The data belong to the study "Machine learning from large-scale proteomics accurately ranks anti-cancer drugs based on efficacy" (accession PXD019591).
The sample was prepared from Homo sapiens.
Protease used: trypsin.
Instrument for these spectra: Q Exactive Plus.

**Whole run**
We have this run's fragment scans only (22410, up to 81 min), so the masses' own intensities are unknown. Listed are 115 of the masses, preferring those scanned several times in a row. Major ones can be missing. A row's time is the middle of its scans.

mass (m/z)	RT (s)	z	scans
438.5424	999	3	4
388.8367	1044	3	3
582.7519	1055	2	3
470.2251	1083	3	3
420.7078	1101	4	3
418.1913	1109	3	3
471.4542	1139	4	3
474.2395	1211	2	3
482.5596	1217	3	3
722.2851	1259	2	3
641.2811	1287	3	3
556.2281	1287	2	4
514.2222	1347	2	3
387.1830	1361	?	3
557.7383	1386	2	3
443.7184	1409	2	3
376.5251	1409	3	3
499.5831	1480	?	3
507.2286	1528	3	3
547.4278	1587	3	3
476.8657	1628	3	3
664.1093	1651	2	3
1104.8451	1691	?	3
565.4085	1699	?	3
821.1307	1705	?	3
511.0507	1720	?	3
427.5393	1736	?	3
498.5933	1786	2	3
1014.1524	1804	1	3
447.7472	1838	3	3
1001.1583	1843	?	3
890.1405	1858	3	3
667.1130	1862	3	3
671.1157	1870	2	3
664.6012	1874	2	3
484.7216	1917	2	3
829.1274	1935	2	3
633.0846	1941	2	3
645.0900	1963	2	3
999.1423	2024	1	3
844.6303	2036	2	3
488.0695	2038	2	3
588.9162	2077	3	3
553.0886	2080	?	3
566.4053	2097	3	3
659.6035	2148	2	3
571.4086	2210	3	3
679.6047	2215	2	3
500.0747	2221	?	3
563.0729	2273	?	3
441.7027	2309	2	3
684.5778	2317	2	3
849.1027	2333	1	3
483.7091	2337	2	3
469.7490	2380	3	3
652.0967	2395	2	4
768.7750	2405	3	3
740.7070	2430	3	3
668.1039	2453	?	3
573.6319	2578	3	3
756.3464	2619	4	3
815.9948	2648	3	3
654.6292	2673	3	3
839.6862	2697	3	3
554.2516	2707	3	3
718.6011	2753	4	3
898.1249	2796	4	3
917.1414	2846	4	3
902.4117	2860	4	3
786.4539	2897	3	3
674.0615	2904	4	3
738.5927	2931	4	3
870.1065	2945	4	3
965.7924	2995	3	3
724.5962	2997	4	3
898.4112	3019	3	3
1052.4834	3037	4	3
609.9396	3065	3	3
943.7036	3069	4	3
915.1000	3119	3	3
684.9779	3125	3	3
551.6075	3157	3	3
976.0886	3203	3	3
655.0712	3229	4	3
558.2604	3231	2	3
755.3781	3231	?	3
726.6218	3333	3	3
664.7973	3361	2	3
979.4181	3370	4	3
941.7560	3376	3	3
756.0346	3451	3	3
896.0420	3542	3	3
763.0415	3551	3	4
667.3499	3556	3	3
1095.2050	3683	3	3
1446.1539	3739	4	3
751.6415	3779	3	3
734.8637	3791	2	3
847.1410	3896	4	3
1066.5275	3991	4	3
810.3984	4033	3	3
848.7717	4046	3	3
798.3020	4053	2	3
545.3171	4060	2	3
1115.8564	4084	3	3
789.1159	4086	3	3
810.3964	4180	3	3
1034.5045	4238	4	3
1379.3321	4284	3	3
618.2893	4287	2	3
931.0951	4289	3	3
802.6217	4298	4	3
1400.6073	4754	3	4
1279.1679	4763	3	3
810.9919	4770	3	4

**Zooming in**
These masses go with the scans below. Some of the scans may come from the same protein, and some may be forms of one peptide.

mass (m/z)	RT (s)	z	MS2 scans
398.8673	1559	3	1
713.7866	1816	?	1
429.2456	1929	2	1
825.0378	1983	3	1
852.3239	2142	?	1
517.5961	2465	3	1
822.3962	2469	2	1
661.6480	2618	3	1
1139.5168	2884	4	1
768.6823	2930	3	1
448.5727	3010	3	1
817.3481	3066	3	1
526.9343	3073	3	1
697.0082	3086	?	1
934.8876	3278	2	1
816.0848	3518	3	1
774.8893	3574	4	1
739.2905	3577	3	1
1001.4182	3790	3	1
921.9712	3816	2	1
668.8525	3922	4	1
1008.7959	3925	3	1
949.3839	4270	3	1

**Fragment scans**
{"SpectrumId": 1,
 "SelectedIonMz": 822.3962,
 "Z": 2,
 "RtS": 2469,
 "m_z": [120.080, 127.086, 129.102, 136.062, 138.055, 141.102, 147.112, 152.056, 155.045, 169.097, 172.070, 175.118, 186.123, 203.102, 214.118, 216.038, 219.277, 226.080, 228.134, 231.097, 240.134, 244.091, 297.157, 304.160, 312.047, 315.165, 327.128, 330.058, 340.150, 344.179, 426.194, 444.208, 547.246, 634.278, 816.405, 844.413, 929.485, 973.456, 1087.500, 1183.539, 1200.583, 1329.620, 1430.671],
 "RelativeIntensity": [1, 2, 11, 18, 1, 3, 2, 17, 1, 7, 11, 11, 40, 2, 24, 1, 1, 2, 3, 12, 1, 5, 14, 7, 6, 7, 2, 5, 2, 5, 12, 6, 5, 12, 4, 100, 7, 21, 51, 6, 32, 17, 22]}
ID: NVTELNEPLSNEER (99%)
Source protein: 14-3-3 protein gamma (YWHAG, P61981)
Annotated peaks: [(175.118, "y1"), (186.123, "a2"), (203.102, "int TE-CO"), (214.118, "b2"), (226.080, "int NE-H2O"), (228.134, "int LN"), (231.097, "int TE"), (244.091, "int NE"), (297.157, "b3-H2O"), (304.160, "y2"), (315.165, "b3"), (344.179, "int TEL"), (426.194, "b4-H2O"), (444.208, "b4"), (547.246, "y4"), (634.278, "y5"), (844.413, "y7"), (973.456, "y8"), (1087.500, "y9"), (1200.583, "y10"), (1329.620, "y11"), (1430.671, "y12")]

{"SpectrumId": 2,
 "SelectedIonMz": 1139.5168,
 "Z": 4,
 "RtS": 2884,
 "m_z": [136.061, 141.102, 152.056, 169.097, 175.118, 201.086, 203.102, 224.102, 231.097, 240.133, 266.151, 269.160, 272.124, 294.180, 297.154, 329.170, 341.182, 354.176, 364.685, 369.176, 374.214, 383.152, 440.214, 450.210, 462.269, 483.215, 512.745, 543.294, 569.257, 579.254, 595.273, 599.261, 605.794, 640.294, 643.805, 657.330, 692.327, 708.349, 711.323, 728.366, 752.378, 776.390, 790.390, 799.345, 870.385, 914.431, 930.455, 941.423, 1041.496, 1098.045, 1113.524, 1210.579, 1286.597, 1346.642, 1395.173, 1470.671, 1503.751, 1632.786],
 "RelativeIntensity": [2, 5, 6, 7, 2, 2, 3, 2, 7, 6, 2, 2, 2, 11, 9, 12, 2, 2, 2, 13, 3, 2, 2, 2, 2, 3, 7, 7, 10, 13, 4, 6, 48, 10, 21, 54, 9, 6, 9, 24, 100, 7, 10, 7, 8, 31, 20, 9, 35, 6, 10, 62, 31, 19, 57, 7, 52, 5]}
ID: none found

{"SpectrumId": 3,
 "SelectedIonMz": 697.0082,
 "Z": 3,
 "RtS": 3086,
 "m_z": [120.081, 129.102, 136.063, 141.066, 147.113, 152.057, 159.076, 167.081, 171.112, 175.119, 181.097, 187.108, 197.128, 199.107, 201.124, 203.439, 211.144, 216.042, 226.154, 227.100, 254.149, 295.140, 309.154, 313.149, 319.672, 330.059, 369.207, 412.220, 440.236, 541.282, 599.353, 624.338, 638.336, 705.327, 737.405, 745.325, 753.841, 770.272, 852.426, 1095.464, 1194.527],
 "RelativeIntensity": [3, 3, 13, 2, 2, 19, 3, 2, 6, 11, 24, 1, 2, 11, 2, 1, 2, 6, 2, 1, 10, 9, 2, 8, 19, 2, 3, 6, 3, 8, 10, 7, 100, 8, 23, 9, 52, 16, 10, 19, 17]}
ID: ASLPTLPSQVY[Phospho]DVPTQHR (99%)
Source protein: Cas scaffolding protein family member 4 (CASS4, Q9NQ75)
Annotated peaks: [(141.066, "b2-H2O"), (159.076, "b2"), (171.112, "int PT-CO"), (175.119, "y1"), (181.097, "int PT-H2O"), (197.128, "int VP"), (199.107, "int PT"), (201.124, "int SL"), (211.144, "int LP"), (216.042, "Y(ph) immonium"), (254.149, "b3-H2O"), (295.140, "int PSQ-H2O"), (313.149, "int PSQ"), (319.672, "y5²⁺"), (412.220, "int PSQV"), (440.236, "y3"), (541.282, "y4"), (624.338, "int PTLPSQ"), (638.336, "y5"), (737.405, "y6"), (745.325, "y12-NH3²⁺"), (753.841, "y12²⁺"), (770.272, "int PSQVY[Phospho]D"), (852.426, "y7"), (1095.464, "y8"), (1194.527, "y9")]

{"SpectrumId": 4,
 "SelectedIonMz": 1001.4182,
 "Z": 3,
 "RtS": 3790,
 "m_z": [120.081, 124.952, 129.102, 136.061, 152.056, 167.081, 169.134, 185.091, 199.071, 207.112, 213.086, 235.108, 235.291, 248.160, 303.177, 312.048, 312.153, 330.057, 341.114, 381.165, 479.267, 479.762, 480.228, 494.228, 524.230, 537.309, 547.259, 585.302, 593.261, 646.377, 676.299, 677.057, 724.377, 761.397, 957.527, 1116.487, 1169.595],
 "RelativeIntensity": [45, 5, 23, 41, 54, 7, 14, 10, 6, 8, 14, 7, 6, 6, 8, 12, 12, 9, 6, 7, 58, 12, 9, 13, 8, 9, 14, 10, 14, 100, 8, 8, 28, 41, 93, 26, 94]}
ID: RQFDEES[Phospho]LESFS[Phospho]SMPDPVDPTTVTK (35%); alternatively RQFDEES[Phospho]LES[Phospho]FSSMPDPVDPTTVTK (30%); alternatively RQFDEES[Phospho]LESFSS[Phospho]MPDPVDPTTVTK (25%)
Source protein: Pericentriolar material 1 protein (PCM1, Q15154)
Annotated peaks, taking the likeliest candidate: [(120.081, "F immonium"), (129.102, "y1-H2O"), (185.091, "int PD-CO"), (207.112, "int SF-CO"), (213.086, "int PD"), (235.108, "int SF"), (248.160, "y2"), (312.153, "int DPV"), (479.267, "y9²⁺"), (494.228, "b8-H3PO4²⁺"), (524.230, "int PDPVD"), (547.259, "b4"), (585.302, "y11²⁺"), (646.377, "y6"), (676.299, "b5"), (761.397, "y7"), (957.527, "y9"), (1116.487, "b9-H3PO4"), (1169.595, "y11")]

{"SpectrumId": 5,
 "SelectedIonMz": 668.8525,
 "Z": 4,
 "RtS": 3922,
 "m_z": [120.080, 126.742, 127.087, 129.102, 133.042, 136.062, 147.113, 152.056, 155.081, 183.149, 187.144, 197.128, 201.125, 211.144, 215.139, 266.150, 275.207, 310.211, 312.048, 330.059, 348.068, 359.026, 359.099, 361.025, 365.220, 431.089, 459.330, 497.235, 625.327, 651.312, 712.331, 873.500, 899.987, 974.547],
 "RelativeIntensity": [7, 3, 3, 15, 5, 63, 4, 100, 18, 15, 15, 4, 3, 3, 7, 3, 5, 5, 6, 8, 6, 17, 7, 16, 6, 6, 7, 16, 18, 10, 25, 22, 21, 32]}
ID: LTLVC[Carbamidomethyl]ESAPGPITMDLTGDLEALKK (90%)
Source protein: Rho GDP-dissociation inhibitor 2 (ARHGDIB, P52566)
Annotated peaks: [(129.102, "y1-H2O"), (133.042, "C(cam) immonium"), (147.113, "y1"), (187.144, "a2"), (197.128, "b2-H2O"), (215.139, "b2"), (275.207, "y2"), (310.211, "b3-H2O"), (365.220, "int PGPI"), (459.330, "y4"), (873.500, "y8"), (899.987, "y17²⁺"), (974.547, "y9")]

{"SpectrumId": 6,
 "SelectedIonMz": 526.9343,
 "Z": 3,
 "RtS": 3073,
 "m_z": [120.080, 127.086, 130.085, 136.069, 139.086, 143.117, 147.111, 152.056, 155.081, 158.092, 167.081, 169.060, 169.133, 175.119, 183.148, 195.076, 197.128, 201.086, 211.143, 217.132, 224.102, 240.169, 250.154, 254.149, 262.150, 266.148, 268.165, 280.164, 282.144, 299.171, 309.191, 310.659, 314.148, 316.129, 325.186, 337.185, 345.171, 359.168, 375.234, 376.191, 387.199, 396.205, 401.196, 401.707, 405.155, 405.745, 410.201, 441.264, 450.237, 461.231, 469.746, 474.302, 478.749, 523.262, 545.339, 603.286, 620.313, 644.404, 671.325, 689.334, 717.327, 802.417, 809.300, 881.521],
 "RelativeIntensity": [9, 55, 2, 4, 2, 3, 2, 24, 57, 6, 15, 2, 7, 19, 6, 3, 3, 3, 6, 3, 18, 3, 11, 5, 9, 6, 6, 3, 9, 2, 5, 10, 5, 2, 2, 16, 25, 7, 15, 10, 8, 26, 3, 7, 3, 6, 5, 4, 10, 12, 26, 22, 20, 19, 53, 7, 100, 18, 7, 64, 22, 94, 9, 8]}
ID: QGLAETAS[Phospho]PVAVSLR (98%)
Source protein: Pericentriolar material 1 protein (PCM1, Q15154)
Annotated peaks: [(158.092, "a2"), (169.060, "b2-NH3"), (175.119, "y1"), (282.144, "b3-NH3"), (299.171, "b3"), (375.234, "y3"), (405.745, "y8-H3PO4²⁺"), (441.264, "y9-H3PO4²⁺"), (474.302, "y4"), (545.339, "y5"), (644.404, "y6"), (881.521, "y9-H3PO4")]

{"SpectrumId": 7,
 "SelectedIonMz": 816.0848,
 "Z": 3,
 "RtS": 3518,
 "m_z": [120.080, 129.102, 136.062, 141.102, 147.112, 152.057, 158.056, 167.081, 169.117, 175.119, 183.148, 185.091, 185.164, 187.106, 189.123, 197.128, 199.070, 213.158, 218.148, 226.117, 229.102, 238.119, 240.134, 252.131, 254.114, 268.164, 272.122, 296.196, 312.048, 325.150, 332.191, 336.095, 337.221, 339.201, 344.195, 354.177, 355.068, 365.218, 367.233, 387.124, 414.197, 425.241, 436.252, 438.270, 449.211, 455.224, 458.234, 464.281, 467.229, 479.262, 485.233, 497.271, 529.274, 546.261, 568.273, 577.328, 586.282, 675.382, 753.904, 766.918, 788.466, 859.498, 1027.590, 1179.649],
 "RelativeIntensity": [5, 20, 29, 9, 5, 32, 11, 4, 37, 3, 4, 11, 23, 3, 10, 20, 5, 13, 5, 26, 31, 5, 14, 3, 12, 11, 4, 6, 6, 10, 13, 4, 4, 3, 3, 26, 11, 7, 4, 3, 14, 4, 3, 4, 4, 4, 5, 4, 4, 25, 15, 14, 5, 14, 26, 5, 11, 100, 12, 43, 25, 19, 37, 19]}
ID: VLPSSAAATPQQTS[Phospho]PAALPVFNAK (60%); alternatively VLPSSAAAT[Phospho]PQQTSPAALPVFNAK (10%); alternatively VLPSSAAATPQQT[Phospho]SPAALPVFNAK (10%)
Source protein: Enhancer of polycomb homolog 1 (EPC1, Q9H2F5)
Annotated peaks, taking the likeliest candidate: [(120.080, "F immonium"), (129.102, "y1-H2O"), (147.112, "y1"), (185.164, "a2"), (213.158, "b2"), (218.148, "y2"), (240.134, "y4²⁺"), (254.114, "int PSS-H2O"), (272.122, "int PSS"), (332.191, "y3"), (336.095, "int S[Phospho]PA"), (344.195, "int PVF"), (354.177, "int PQQ"), (414.197, "int PSSAA"), (455.224, "int TPQQ"), (479.262, "y4"), (485.233, "int PSSAAA"), (529.274, "int PVFNA"), (675.382, "y6"), (788.466, "y7"), (859.498, "y8"), (1027.590, "y10")]

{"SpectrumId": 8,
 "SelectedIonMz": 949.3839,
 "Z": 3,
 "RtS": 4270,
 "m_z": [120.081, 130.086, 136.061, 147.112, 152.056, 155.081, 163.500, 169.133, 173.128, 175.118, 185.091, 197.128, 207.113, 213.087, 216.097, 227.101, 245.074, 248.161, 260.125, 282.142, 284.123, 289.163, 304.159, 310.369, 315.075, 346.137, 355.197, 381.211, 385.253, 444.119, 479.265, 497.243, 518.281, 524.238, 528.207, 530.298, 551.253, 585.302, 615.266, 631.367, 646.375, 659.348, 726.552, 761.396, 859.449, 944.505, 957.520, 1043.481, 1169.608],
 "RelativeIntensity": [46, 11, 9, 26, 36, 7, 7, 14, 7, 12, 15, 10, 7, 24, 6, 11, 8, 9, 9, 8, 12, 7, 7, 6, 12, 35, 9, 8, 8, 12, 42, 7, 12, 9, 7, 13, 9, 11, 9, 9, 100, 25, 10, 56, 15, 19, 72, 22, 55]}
ID: QFDEES[Phospho]LES[Phospho]FSSMPDPVDPTTVTK (25%); alternatively QFDEES[Phospho]LESFS[Phospho]SMPDPVDPTTVTK (25%); alternatively QFDEES[Phospho]LESFSS[Phospho]MPDPVDPTTVTK (15%); alternatively QFDEESLES[Phospho]FS[Phospho]SMPDPVDPTTVTK (10%)
Source protein: Pericentriolar material 1 protein (PCM1, Q15154), if the peptide is right
Annotated peaks, taking the likeliest candidate: [(120.081, "F immonium"), (130.086, "y1-NH3"), (147.112, "y1"), (169.133, "int PV-CO"), (185.091, "int PD-CO"), (197.128, "int PV"), (213.087, "int PD"), (245.074, "int DE"), (248.161, "y2"), (315.075, "int S[Phospho]F"), (381.211, "y7²⁺"), (444.119, "int ES[Phospho]F"), (479.265, "y9²⁺"), (585.302, "y11²⁺"), (646.375, "y6"), (761.396, "y7"), (957.520, "y9"), (1169.608, "y11")]

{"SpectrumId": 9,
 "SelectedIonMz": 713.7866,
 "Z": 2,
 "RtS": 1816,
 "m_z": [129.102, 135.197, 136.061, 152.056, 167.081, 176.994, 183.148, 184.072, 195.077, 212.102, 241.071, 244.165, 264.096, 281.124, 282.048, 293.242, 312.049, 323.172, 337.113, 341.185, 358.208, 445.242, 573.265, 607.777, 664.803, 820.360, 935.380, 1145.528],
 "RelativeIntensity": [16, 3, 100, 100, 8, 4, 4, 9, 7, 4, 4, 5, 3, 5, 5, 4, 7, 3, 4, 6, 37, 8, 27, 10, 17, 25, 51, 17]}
ID: NS[Phospho]PLDC[Carbamidomethyl]GSASPNK (99%)
Source protein: Ankyrin repeat domain-containing protein 17 (ANKRD17, O75179)
Annotated peaks: [(129.102, "y1-H2O"), (184.072, "b2-H3PO4"), (212.102, "int PN"), (281.124, "b3-H3PO4"), (282.048, "b2"), (341.185, "y3-NH3"), (358.208, "y3"), (445.242, "y4"), (573.265, "y11²⁺"), (607.777, "y12-H3PO4²⁺"), (664.803, "parent-H3PO4²⁺"), (820.360, "y8"), (935.380, "y9"), (1145.528, "y11")]

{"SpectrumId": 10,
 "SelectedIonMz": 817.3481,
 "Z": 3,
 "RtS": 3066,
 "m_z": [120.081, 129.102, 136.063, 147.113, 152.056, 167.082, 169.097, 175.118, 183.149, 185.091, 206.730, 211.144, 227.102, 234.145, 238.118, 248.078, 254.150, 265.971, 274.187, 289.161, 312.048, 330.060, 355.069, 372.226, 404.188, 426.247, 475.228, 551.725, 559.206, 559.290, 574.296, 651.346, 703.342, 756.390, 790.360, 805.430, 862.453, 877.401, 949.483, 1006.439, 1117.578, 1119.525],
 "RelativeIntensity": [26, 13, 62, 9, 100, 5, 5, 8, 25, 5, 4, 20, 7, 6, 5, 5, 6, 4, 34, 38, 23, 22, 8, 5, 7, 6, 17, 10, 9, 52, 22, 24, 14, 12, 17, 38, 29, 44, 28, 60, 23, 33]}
ID: GHDEGSS[Phospho]LEEPLIESSEVADNR (45%); alternatively GHDEGS[Phospho]SLEEPLIESSEVADNR (45%)
Source protein: Zinc finger protein Helios (IKZF2, Q9UKS7)
Annotated peaks, taking the likeliest candidate: [(175.118, "y1"), (238.118, "y4²⁺"), (289.161, "y2"), (404.188, "y3"), (475.228, "y4"), (574.296, "y5"), (703.342, "y6"), (790.360, "y7"), (877.401, "y8"), (1006.439, "y9"), (1119.525, "y10")]

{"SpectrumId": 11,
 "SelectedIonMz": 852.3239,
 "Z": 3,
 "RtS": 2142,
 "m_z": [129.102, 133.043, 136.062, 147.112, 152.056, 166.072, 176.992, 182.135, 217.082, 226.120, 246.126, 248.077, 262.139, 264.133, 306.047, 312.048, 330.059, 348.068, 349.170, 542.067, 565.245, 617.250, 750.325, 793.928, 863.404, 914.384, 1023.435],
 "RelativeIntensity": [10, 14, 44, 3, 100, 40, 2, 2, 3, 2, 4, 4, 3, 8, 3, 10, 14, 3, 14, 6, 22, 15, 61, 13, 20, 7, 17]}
ID: ERDSELS[Phospho]DTDSGC[Carbamidomethyl]C[Carbamidomethyl]LGQSESDK (50%); alternatively ERDSELSDTDS[Phospho]GC[Carbamidomethyl]C[Carbamidomethyl]LGQSESDK (25%); alternatively ERDSELSDT[Phospho]DSGC[Carbamidomethyl]C[Carbamidomethyl]LGQSESDK (10%)
Source protein: E3 ubiquitin-protein ligase UHRF1 (UHRF1, Q96T88)
Annotated peaks, taking the likeliest candidate: [(129.102, "y1-H2O"), (133.043, "C(cam) immonium"), (147.112, "y1"), (262.139, "y2"), (349.170, "y3"), (565.245, "y5"), (617.250, "b5"), (750.325, "y7"), (863.404, "y8"), (914.384, "b8-H3PO4"), (1023.435, "y9")]

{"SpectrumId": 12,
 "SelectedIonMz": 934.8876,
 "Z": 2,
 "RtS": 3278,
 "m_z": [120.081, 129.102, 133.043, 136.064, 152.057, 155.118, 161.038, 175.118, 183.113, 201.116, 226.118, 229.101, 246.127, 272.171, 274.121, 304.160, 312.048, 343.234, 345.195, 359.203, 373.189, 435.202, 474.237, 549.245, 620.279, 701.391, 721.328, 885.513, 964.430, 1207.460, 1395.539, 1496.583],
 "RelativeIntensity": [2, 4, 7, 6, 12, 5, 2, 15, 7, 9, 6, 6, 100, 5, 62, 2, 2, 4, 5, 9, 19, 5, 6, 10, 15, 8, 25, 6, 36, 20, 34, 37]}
ID: C[Carbamidomethyl]IVTSTY[Phospho]GWTANMER (99%)
Source protein: Heat shock protein HSP 90-beta (HSP90AB1, P08238) (or a close relative)
Annotated peaks: [(133.043, "a1"), (175.118, "y1"), (246.127, "a2"), (274.121, "b2"), (304.160, "y2"), (345.195, "a3"), (373.189, "b3"), (435.202, "y3"), (474.237, "b4"), (549.245, "y4"), (620.279, "y5"), (721.328, "y6"), (964.430, "y8"), (1207.460, "y9"), (1395.539, "y11"), (1496.583, "y12")]

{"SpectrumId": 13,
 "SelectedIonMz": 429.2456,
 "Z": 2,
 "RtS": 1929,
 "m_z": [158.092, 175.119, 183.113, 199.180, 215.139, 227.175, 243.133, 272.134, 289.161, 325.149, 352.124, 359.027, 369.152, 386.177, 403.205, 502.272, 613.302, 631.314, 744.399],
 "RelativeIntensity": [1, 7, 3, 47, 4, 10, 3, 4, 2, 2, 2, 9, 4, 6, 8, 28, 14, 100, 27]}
ID: LLEVNNR (99%)
Source protein: Actin-related protein 2/3 complex subunit 2 (ARPC2, O15144)
Annotated peaks: [(158.092, "y1-NH3"), (175.119, "y1"), (199.180, "a2"), (215.139, "int LE-CO"), (227.175, "b2"), (243.133, "int LE"), (272.134, "y2-NH3"), (289.161, "y2"), (386.177, "y3-NH3"), (403.205, "y3"), (502.272, "y4"), (613.302, "y5-H2O"), (631.314, "y5"), (744.399, "y6")]

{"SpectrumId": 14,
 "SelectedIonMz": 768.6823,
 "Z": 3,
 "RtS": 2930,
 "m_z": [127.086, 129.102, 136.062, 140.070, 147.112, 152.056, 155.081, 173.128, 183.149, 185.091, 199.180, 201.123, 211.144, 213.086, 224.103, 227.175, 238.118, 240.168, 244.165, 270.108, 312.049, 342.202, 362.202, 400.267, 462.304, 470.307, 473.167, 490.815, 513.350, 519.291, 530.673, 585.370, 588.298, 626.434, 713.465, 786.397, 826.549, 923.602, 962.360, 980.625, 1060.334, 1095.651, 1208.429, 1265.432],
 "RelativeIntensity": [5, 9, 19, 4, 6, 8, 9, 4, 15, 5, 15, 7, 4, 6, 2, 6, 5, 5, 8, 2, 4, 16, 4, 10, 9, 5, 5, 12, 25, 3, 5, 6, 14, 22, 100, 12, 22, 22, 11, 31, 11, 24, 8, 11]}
ID: ETADS[Phospho]HENNMDGPISLIRPK (65%); alternatively ET[Phospho]ADSHENNMDGPISLIRPK (30%)
Source protein: Zinc finger protein Helios (IKZF2, Q9UKS7)
Annotated peaks, taking the likeliest candidate: [(127.086, "int GP-CO"), (129.102, "y1-H2O"), (147.112, "y1"), (155.081, "int GP"), (173.128, "int IS-CO"), (183.149, "int PI-CO"), (199.180, "int LI-CO"), (201.123, "int IS"), (211.144, "int PI"), (213.086, "b2-H2O"), (227.175, "int LI"), (244.165, "y2"), (270.108, "int DGP"), (400.267, "y3"), (462.304, "y8²⁺"), (470.307, "int SLIR"), (490.815, "y9²⁺"), (513.350, "y4"), (530.673, "b9-H2O²⁺"), (626.434, "y5"), (713.465, "y6"), (826.549, "y7"), (923.602, "y8"), (980.625, "y9"), (1060.334, "b9-H2O"), (1095.651, "y10")]

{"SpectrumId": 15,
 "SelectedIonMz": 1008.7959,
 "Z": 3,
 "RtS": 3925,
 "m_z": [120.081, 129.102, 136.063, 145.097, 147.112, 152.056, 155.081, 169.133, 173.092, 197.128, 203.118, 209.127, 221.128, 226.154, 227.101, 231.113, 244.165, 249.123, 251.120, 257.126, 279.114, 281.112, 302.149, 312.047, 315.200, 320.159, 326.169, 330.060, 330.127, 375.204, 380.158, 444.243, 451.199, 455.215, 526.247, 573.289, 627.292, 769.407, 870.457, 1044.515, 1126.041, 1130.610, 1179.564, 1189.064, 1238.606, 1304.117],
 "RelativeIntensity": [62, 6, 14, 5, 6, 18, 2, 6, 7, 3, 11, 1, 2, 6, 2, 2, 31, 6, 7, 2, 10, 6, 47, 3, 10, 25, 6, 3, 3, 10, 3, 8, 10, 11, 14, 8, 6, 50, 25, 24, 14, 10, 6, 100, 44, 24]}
ID: ATFMVGS[Phospho]YGPRPEEYEFLTPVEEAPK (99%)
Source protein: Rho GDP-dissociation inhibitor 2 (ARHGDIB, P52566)
Annotated peaks: [(120.081, "F immonium"), (129.102, "y1-H2O"), (145.097, "a2"), (147.112, "y1"), (155.081, "b2-H2O"), (169.133, "int PV-CO"), (173.092, "b2"), (197.128, "int PV"), (221.128, "int TF-CO"), (226.154, "y2-H2O"), (227.101, "int PE"), (231.113, "int TF-H2O"), (244.165, "y2"), (249.123, "int TF"), (251.120, "int FM-CO"), (279.114, "int FM"), (302.149, "b3-H2O"), (315.200, "y3"), (320.159, "b3"), (326.169, "int PVE"), (330.127, "int EEA"), (444.243, "y4"), (451.199, "b4"), (455.215, "int PVEE"), (526.247, "int PVEEA"), (573.289, "y5"), (769.407, "y7"), (870.457, "y8"), (1044.515, "y18²⁺"), (1126.041, "y19²⁺"), (1130.610, "y10"), (1189.064, "y21-H3PO4²⁺"), (1238.606, "y22-H3PO4²⁺"), (1304.117, "y23-H3PO4²⁺")]

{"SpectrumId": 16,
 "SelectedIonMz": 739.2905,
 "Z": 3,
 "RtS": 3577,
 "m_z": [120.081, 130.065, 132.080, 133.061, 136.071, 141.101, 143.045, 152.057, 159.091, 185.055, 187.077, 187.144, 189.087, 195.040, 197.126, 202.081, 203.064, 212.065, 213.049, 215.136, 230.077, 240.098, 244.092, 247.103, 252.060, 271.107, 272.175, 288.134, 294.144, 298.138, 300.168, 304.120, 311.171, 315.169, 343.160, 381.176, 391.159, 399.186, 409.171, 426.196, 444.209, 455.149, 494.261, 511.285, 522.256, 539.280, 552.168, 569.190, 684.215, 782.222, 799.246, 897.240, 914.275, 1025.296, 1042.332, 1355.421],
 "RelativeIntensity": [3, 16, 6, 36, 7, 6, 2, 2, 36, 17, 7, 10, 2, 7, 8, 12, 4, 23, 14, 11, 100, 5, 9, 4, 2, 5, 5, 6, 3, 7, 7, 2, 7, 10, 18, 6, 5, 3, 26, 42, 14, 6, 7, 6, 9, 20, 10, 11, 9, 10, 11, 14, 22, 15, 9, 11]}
ID: DNLTLWTSDQQDDDGGEGNN plus a sodium ion in place of a proton (+21.982 Da), site not determined (90%)
Source protein: 14-3-3 protein gamma (YWHAG, P61981)
Annotated peaks: [(133.061, "y1"), (159.091, "W immonium"), (189.087, "int TS"), (202.081, "a2"), (212.065, "b2-H2O"), (213.049, "b2-NH3"), (230.077, "b2"), (244.092, "int DQ"), (247.103, "y2"), (272.175, "int LW-CO"), (288.134, "int WT"), (300.168, "int LW"), (315.169, "a3"), (343.160, "b3"), (426.196, "b4-H2O"), (444.209, "b4"), (455.149, "y4"), (539.280, "b5-H2O"), (552.168, "y6-NH3"), (569.190, "y6"), (684.215, "y7"), (782.222, "y8-NH3"), (799.246, "y8"), (897.240, "y9-NH3"), (914.275, "y9"), (1025.296, "y10-NH3"), (1042.332, "y10"), (1355.421, "y13-NH3")]

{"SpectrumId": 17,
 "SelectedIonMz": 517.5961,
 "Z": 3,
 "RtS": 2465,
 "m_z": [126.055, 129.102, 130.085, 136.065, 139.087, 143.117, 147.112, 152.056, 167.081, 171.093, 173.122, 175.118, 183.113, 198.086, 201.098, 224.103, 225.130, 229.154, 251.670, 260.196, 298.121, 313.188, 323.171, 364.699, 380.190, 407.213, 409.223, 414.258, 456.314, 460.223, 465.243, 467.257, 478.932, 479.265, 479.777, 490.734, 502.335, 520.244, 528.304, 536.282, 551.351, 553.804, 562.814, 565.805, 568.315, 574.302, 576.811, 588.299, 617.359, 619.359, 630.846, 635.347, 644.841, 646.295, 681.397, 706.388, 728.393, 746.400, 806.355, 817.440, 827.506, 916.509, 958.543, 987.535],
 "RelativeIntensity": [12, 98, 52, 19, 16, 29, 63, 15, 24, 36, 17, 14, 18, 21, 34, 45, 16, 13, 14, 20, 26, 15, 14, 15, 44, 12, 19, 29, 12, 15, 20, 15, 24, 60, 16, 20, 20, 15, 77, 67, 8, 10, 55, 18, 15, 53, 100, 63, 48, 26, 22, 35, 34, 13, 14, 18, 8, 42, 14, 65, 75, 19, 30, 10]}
ID: QSLS[Phospho]PMSQRPVLK (95%)
Source protein: Protein diaphanous homolog 3 (DIAPH3, Q9NSV4)
Annotated peaks: [(129.102, "y1-H2O"), (130.085, "y1-NH3"), (147.112, "y1"), (198.086, "b2-H2O"), (260.196, "y2"), (414.258, "y7²⁺"), (456.314, "y4"), (479.777, "y8²⁺"), (528.304, "y9²⁺"), (562.814, "y10-H3PO4²⁺"), (619.359, "y11-H3PO4²⁺"), (646.295, "b11²⁺"), (827.506, "y7"), (958.543, "y8")]
Likely co-fragmented peptide: S[Phospho]PGVAAAVAEDGGLKK/3 at m/z 517.26, with y5 502.335, y6 617.359, y7 746.400, y8 817.440, y9 916.509

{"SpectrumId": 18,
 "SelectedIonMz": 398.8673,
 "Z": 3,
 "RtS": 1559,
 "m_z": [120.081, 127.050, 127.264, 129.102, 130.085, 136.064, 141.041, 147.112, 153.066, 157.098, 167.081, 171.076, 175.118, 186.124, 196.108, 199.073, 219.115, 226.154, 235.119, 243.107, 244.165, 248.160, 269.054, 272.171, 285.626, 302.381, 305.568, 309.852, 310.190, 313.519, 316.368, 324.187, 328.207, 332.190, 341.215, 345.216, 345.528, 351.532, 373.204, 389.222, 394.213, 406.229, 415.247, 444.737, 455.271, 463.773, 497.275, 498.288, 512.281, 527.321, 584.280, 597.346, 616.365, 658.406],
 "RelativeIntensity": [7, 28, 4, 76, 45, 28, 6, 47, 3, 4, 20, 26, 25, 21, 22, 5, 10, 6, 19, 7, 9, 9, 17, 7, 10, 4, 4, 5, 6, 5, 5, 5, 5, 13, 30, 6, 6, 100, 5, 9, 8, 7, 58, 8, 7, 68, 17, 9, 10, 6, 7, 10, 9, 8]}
ID: TS[Phospho]PGRPLGTTK (90%); alternatively T[Phospho]SPGRPLGTTK (10%)
Source protein: UPF0461 protein C5orf24 (C5orf24, Q7Z6I8)
Annotated peaks, taking the likeliest candidate: [(129.102, "y1-H2O"), (130.085, "y1-NH3"), (147.112, "y1"), (171.076, "b2-H3PO4"), (248.160, "y2"), (269.054, "b2"), (406.229, "y4"), (415.247, "y8²⁺"), (463.773, "y9²⁺"), (498.288, "y10-H3PO4²⁺"), (616.365, "y6")]

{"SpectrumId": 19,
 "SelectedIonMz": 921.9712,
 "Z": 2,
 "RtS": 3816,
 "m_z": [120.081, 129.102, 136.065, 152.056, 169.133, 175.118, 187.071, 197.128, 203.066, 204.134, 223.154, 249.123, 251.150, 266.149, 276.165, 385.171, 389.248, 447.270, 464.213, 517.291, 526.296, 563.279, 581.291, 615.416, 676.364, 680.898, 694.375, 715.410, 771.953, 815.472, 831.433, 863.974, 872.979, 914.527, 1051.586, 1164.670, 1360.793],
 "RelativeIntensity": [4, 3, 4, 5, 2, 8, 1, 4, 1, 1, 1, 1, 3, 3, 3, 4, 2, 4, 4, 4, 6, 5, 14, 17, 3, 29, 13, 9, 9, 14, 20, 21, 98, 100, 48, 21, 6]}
ID: DSLS[Phospho]PVLHPSDLILTR (99%)
Source protein: GPN-loop GTPase 1 (GPN1, Q9HCN4)
Annotated peaks: [(169.133, "int PV-CO"), (175.118, "y1"), (197.128, "int PV"), (203.066, "b2"), (223.154, "int LH-CO"), (251.150, "int LH"), (276.165, "y2"), (385.171, "b4-H3PO4"), (389.248, "y3"), (447.270, "int PVLH"), (517.291, "y9-H2O²⁺"), (526.296, "y9²⁺"), (581.291, "b6-H3PO4"), (615.416, "y5"), (680.898, "y12²⁺"), (694.375, "b7-H3PO4"), (715.410, "y13-H3PO4²⁺"), (771.953, "y14-H3PO4²⁺"), (815.472, "y15-H3PO4²⁺"), (831.433, "b8-H3PO4"), (872.979, "parent-H3PO4²⁺"), (914.527, "y8"), (1051.586, "y9"), (1164.670, "y10"), (1360.793, "y12")]

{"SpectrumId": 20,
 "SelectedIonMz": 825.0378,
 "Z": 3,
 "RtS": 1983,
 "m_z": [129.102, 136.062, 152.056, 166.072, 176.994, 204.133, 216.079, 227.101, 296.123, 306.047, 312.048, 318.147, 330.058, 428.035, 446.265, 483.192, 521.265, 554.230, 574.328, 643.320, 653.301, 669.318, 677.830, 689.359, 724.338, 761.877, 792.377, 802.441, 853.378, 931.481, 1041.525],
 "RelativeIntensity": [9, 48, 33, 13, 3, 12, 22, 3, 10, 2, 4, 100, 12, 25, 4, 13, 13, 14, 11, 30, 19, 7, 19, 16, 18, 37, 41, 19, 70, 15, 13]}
ID: SGGSGHAVAEPAS[Phospho]PEQELDQNKGK (99%)
Source protein: Proliferation marker protein Ki-67 (MKI67, P46013)
Annotated peaks: [(129.102, "y1-H2O"), (204.133, "y2"), (227.101, "int EP"), (318.147, "b8-H2O²⁺"), (446.265, "y4"), (483.192, "b6"), (521.265, "y9-H2O²⁺"), (554.230, "b7"), (574.328, "y5"), (643.320, "y11²⁺"), (653.301, "b8"), (677.830, "y12-H3PO4²⁺"), (689.359, "y6"), (724.338, "b9"), (761.877, "y14-H3PO4²⁺"), (792.377, "parent-H3PO4³⁺"), (802.441, "y7"), (853.378, "b10"), (931.481, "y8"), (1041.525, "y9-H2O")]

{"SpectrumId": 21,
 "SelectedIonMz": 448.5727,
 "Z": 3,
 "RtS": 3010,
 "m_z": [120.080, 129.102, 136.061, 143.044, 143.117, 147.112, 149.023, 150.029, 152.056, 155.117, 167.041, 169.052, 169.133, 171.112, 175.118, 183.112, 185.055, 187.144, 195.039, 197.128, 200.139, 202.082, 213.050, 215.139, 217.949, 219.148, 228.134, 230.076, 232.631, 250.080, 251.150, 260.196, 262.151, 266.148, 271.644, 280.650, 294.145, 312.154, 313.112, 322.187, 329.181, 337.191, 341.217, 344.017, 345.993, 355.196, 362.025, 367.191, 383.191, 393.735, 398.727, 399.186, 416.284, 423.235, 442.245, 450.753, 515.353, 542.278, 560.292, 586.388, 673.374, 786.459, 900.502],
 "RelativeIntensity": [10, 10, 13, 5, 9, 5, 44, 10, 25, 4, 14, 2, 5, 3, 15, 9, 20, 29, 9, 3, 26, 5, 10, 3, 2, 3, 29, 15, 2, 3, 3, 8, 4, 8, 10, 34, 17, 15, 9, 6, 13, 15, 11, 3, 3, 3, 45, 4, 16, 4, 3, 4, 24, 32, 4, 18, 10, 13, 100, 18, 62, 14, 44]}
ID: DNTINLIHTFR (99%)
Source protein: Actin-related protein 2/3 complex subunit 2 (ARPC2, O15144)
Annotated peaks: [(120.080, "F immonium"), (175.118, "y1"), (187.144, "int TI-CO"), (197.128, "int TI-H2O"), (200.139, "int IN-CO"), (202.082, "a2"), (213.050, "b2-NH3"), (215.139, "int TI"), (228.134, "int IN"), (230.076, "b2"), (251.150, "int IH"), (271.644, "y4-H2O²⁺"), (280.650, "y4²⁺"), (313.112, "b3-H2O"), (322.187, "y2"), (329.181, "int NTI"), (337.191, "y5²⁺"), (341.217, "int INL"), (393.735, "y6²⁺"), (423.235, "y3"), (442.245, "y7-NH3²⁺"), (450.753, "y7²⁺"), (542.278, "y4-H2O"), (560.292, "y4"), (673.374, "y5"), (786.459, "y6"), (900.502, "y7")]

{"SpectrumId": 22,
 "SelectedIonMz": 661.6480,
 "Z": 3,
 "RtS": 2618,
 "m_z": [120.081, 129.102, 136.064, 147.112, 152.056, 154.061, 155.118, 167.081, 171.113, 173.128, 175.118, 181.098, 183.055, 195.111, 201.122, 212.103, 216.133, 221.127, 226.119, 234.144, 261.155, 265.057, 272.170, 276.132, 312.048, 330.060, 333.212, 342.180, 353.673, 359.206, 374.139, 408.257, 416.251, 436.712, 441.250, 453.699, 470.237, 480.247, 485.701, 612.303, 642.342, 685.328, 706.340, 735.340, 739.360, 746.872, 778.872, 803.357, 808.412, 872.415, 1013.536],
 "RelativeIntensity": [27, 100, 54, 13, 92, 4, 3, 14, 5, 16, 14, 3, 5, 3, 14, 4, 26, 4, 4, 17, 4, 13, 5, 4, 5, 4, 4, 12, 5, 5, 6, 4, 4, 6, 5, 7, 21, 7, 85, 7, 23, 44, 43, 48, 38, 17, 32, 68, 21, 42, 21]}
ID: LSKPPFQTNPS[Phospho]PEM[Oxidation]VSK (99%)
Source protein: AT-rich interactive domain-containing protein 4B (ARID4B, Q4LE39)
Annotated peaks: [(120.081, "F immonium"), (129.102, "y1-H2O"), (147.112, "y1"), (173.128, "a2"), (201.122, "b2"), (216.133, "y2-H2O"), (234.144, "y2"), (333.212, "y3"), (342.180, "int PPF"), (353.673, "y6²⁺"), (374.139, "int PEM[Oxidation]"), (408.257, "b4-H2O"), (416.251, "y4-CH4SO"), (436.712, "y8-H3PO4²⁺"), (441.250, "b8-H2O²⁺"), (453.699, "y8-CH4SO²⁺"), (470.237, "int PPFQ"), (480.247, "y4"), (485.701, "y8²⁺"), (642.342, "y6-CH4SO"), (685.328, "int PPFQTN"), (706.340, "y6"), (778.872, "y14-H3PO4²⁺"), (872.415, "y8-H3PO4"), (1013.536, "b9")]

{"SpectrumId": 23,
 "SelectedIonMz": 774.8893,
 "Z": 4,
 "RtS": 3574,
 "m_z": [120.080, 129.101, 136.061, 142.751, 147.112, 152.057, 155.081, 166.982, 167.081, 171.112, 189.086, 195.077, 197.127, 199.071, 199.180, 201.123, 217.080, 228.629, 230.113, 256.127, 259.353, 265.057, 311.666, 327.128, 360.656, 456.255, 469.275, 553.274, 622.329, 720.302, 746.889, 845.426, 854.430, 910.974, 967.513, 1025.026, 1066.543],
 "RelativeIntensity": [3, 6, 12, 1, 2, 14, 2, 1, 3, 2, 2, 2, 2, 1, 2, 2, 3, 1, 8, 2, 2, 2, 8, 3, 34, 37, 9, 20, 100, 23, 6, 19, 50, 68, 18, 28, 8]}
ID: KPASMGFPGLQIGHASQLLDTQVPS[Phospho]PPSR (90%)
Source protein: Nuclear receptor subfamily 4 group A member 2 (NR4A2, P43354)
Annotated peaks: [(120.080, "F immonium"), (155.081, "int PG"), (171.112, "int GL"), (189.086, "int DT-CO"), (197.127, "int VP"), (199.071, "int DT-H2O"), (217.080, "int DT"), (228.629, "y4²⁺"), (230.113, "int TQ"), (256.127, "int PAS"), (265.057, "int PS[Phospho]"), (311.666, "y6-H3PO4²⁺"), (360.656, "y6²⁺"), (456.255, "y4"), (622.329, "y6-H3PO4"), (720.302, "y6"), (746.889, "b15²⁺"), (845.426, "b17-H2O²⁺"), (854.430, "b17²⁺"), (910.974, "b18²⁺"), (967.513, "b19²⁺"), (1025.026, "b20²⁺"), (1066.543, "b21-H2O²⁺")]

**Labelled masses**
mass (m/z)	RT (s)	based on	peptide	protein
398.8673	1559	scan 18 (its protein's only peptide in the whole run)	TS[Phospho]PGRPLGTTK (site uncertain)	C5orf24 (rests on one peptide)
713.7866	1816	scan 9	NS[Phospho]PLDC[Carbamidomethyl]GSASPNK	ANKRD17
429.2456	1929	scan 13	LLEVNNR	ARPC2
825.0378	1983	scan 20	SGGSGHAVAEPAS[Phospho]PEQELDQNKGK	MKI67
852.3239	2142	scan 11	ERDSELS[Phospho]DTDSGC[Carbamidomethyl]C[Carbamidomethyl]LGQSESDK (site uncertain)	UHRF1
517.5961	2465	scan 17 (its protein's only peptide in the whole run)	QSLS[Phospho]PMSQRPVLK	DIAPH3 (rests on one peptide)
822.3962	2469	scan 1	NVTELNEPLSNEER	YWHAG
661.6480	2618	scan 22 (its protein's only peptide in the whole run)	LSKPPFQTNPS[Phospho]PEM[Oxidation]VSK	ARID4B (rests on one peptide)
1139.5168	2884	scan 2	not assigned	-
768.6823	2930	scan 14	ETADS[Phospho]HENNMDGPISLIRPK (site uncertain)	IKZF2
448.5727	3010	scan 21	DNTINLIHTFR	ARPC2
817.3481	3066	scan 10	GHDEGSS[Phospho]LEEPLIESSEVADNR (site uncertain)	IKZF2
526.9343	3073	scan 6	QGLAETAS[Phospho]PVAVSLR	PCM1
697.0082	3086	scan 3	ASLPTLPSQVY[Phospho]DVPTQHR	CASS4
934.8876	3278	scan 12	C[Carbamidomethyl]IVTSTY[Phospho]GWTANMER	HSP90AB1 (or a close relative)
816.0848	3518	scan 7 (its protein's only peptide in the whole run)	VLPSSAAATPQQTS[Phospho]PAALPVFNAK (site uncertain)	EPC1 (rests on one peptide)
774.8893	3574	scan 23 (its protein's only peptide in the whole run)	KPASMGFPGLQIGHASQLLDTQVPS[Phospho]PPSR	NR4A2 (rests on one peptide)
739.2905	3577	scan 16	DNLTLWTSDQQDDDGGEGNN plus a sodium ion in place of a proton (+21.982 Da), site not determined	YWHAG
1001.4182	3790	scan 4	RQFDEES[Phospho]LESFS[Phospho]SMPDPVDPTTVTK (site uncertain)	PCM1
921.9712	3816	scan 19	DSLS[Phospho]PVLHPSDLILTR	GPN1
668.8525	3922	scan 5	LTLVC[Carbamidomethyl]ESAPGPITMDLTGDLEALKK	ARHGDIB
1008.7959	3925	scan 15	ATFMVGS[Phospho]YGPRPEEYEFLTPVEEAPK	ARHGDIB
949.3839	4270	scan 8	QFDEES[Phospho]LES[Phospho]FSSMPDPVDPTTVTK (only a guess)	PCM1, if the peptide is right

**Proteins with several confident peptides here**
- Scans 1 and 16: 2 peptides of 14-3-3 protein gamma (YWHAG, P61981). These scans cover residues 29-42 and 228-247 of its 247 residues.
- Scans 4 and 6: 2 peptides of Pericentriolar material 1 protein (PCM1, Q15154). These scans cover residues 854-868 and 1251-1275 of its 2024 residues. Scan 8 may belong here too.
- Scans 5 and 15: 2 peptides of Rho GDP-dissociation inhibitor 2 (ARHGDIB, P52566). These scans cover residues 72-96 and 139-164 of its 201 residues.
- Scans 10 and 14: 2 peptides of Zinc finger protein Helios (IKZF2, Q9UKS7). These scans cover residues 73-94 and 371-390 of its 526 residues.
- Scans 13 and 21: 2 peptides of Actin-related protein 2/3 complex subunit 2 (ARPC2, O15144). These scans cover residues 3-9 and 238-248 of its 300 residues.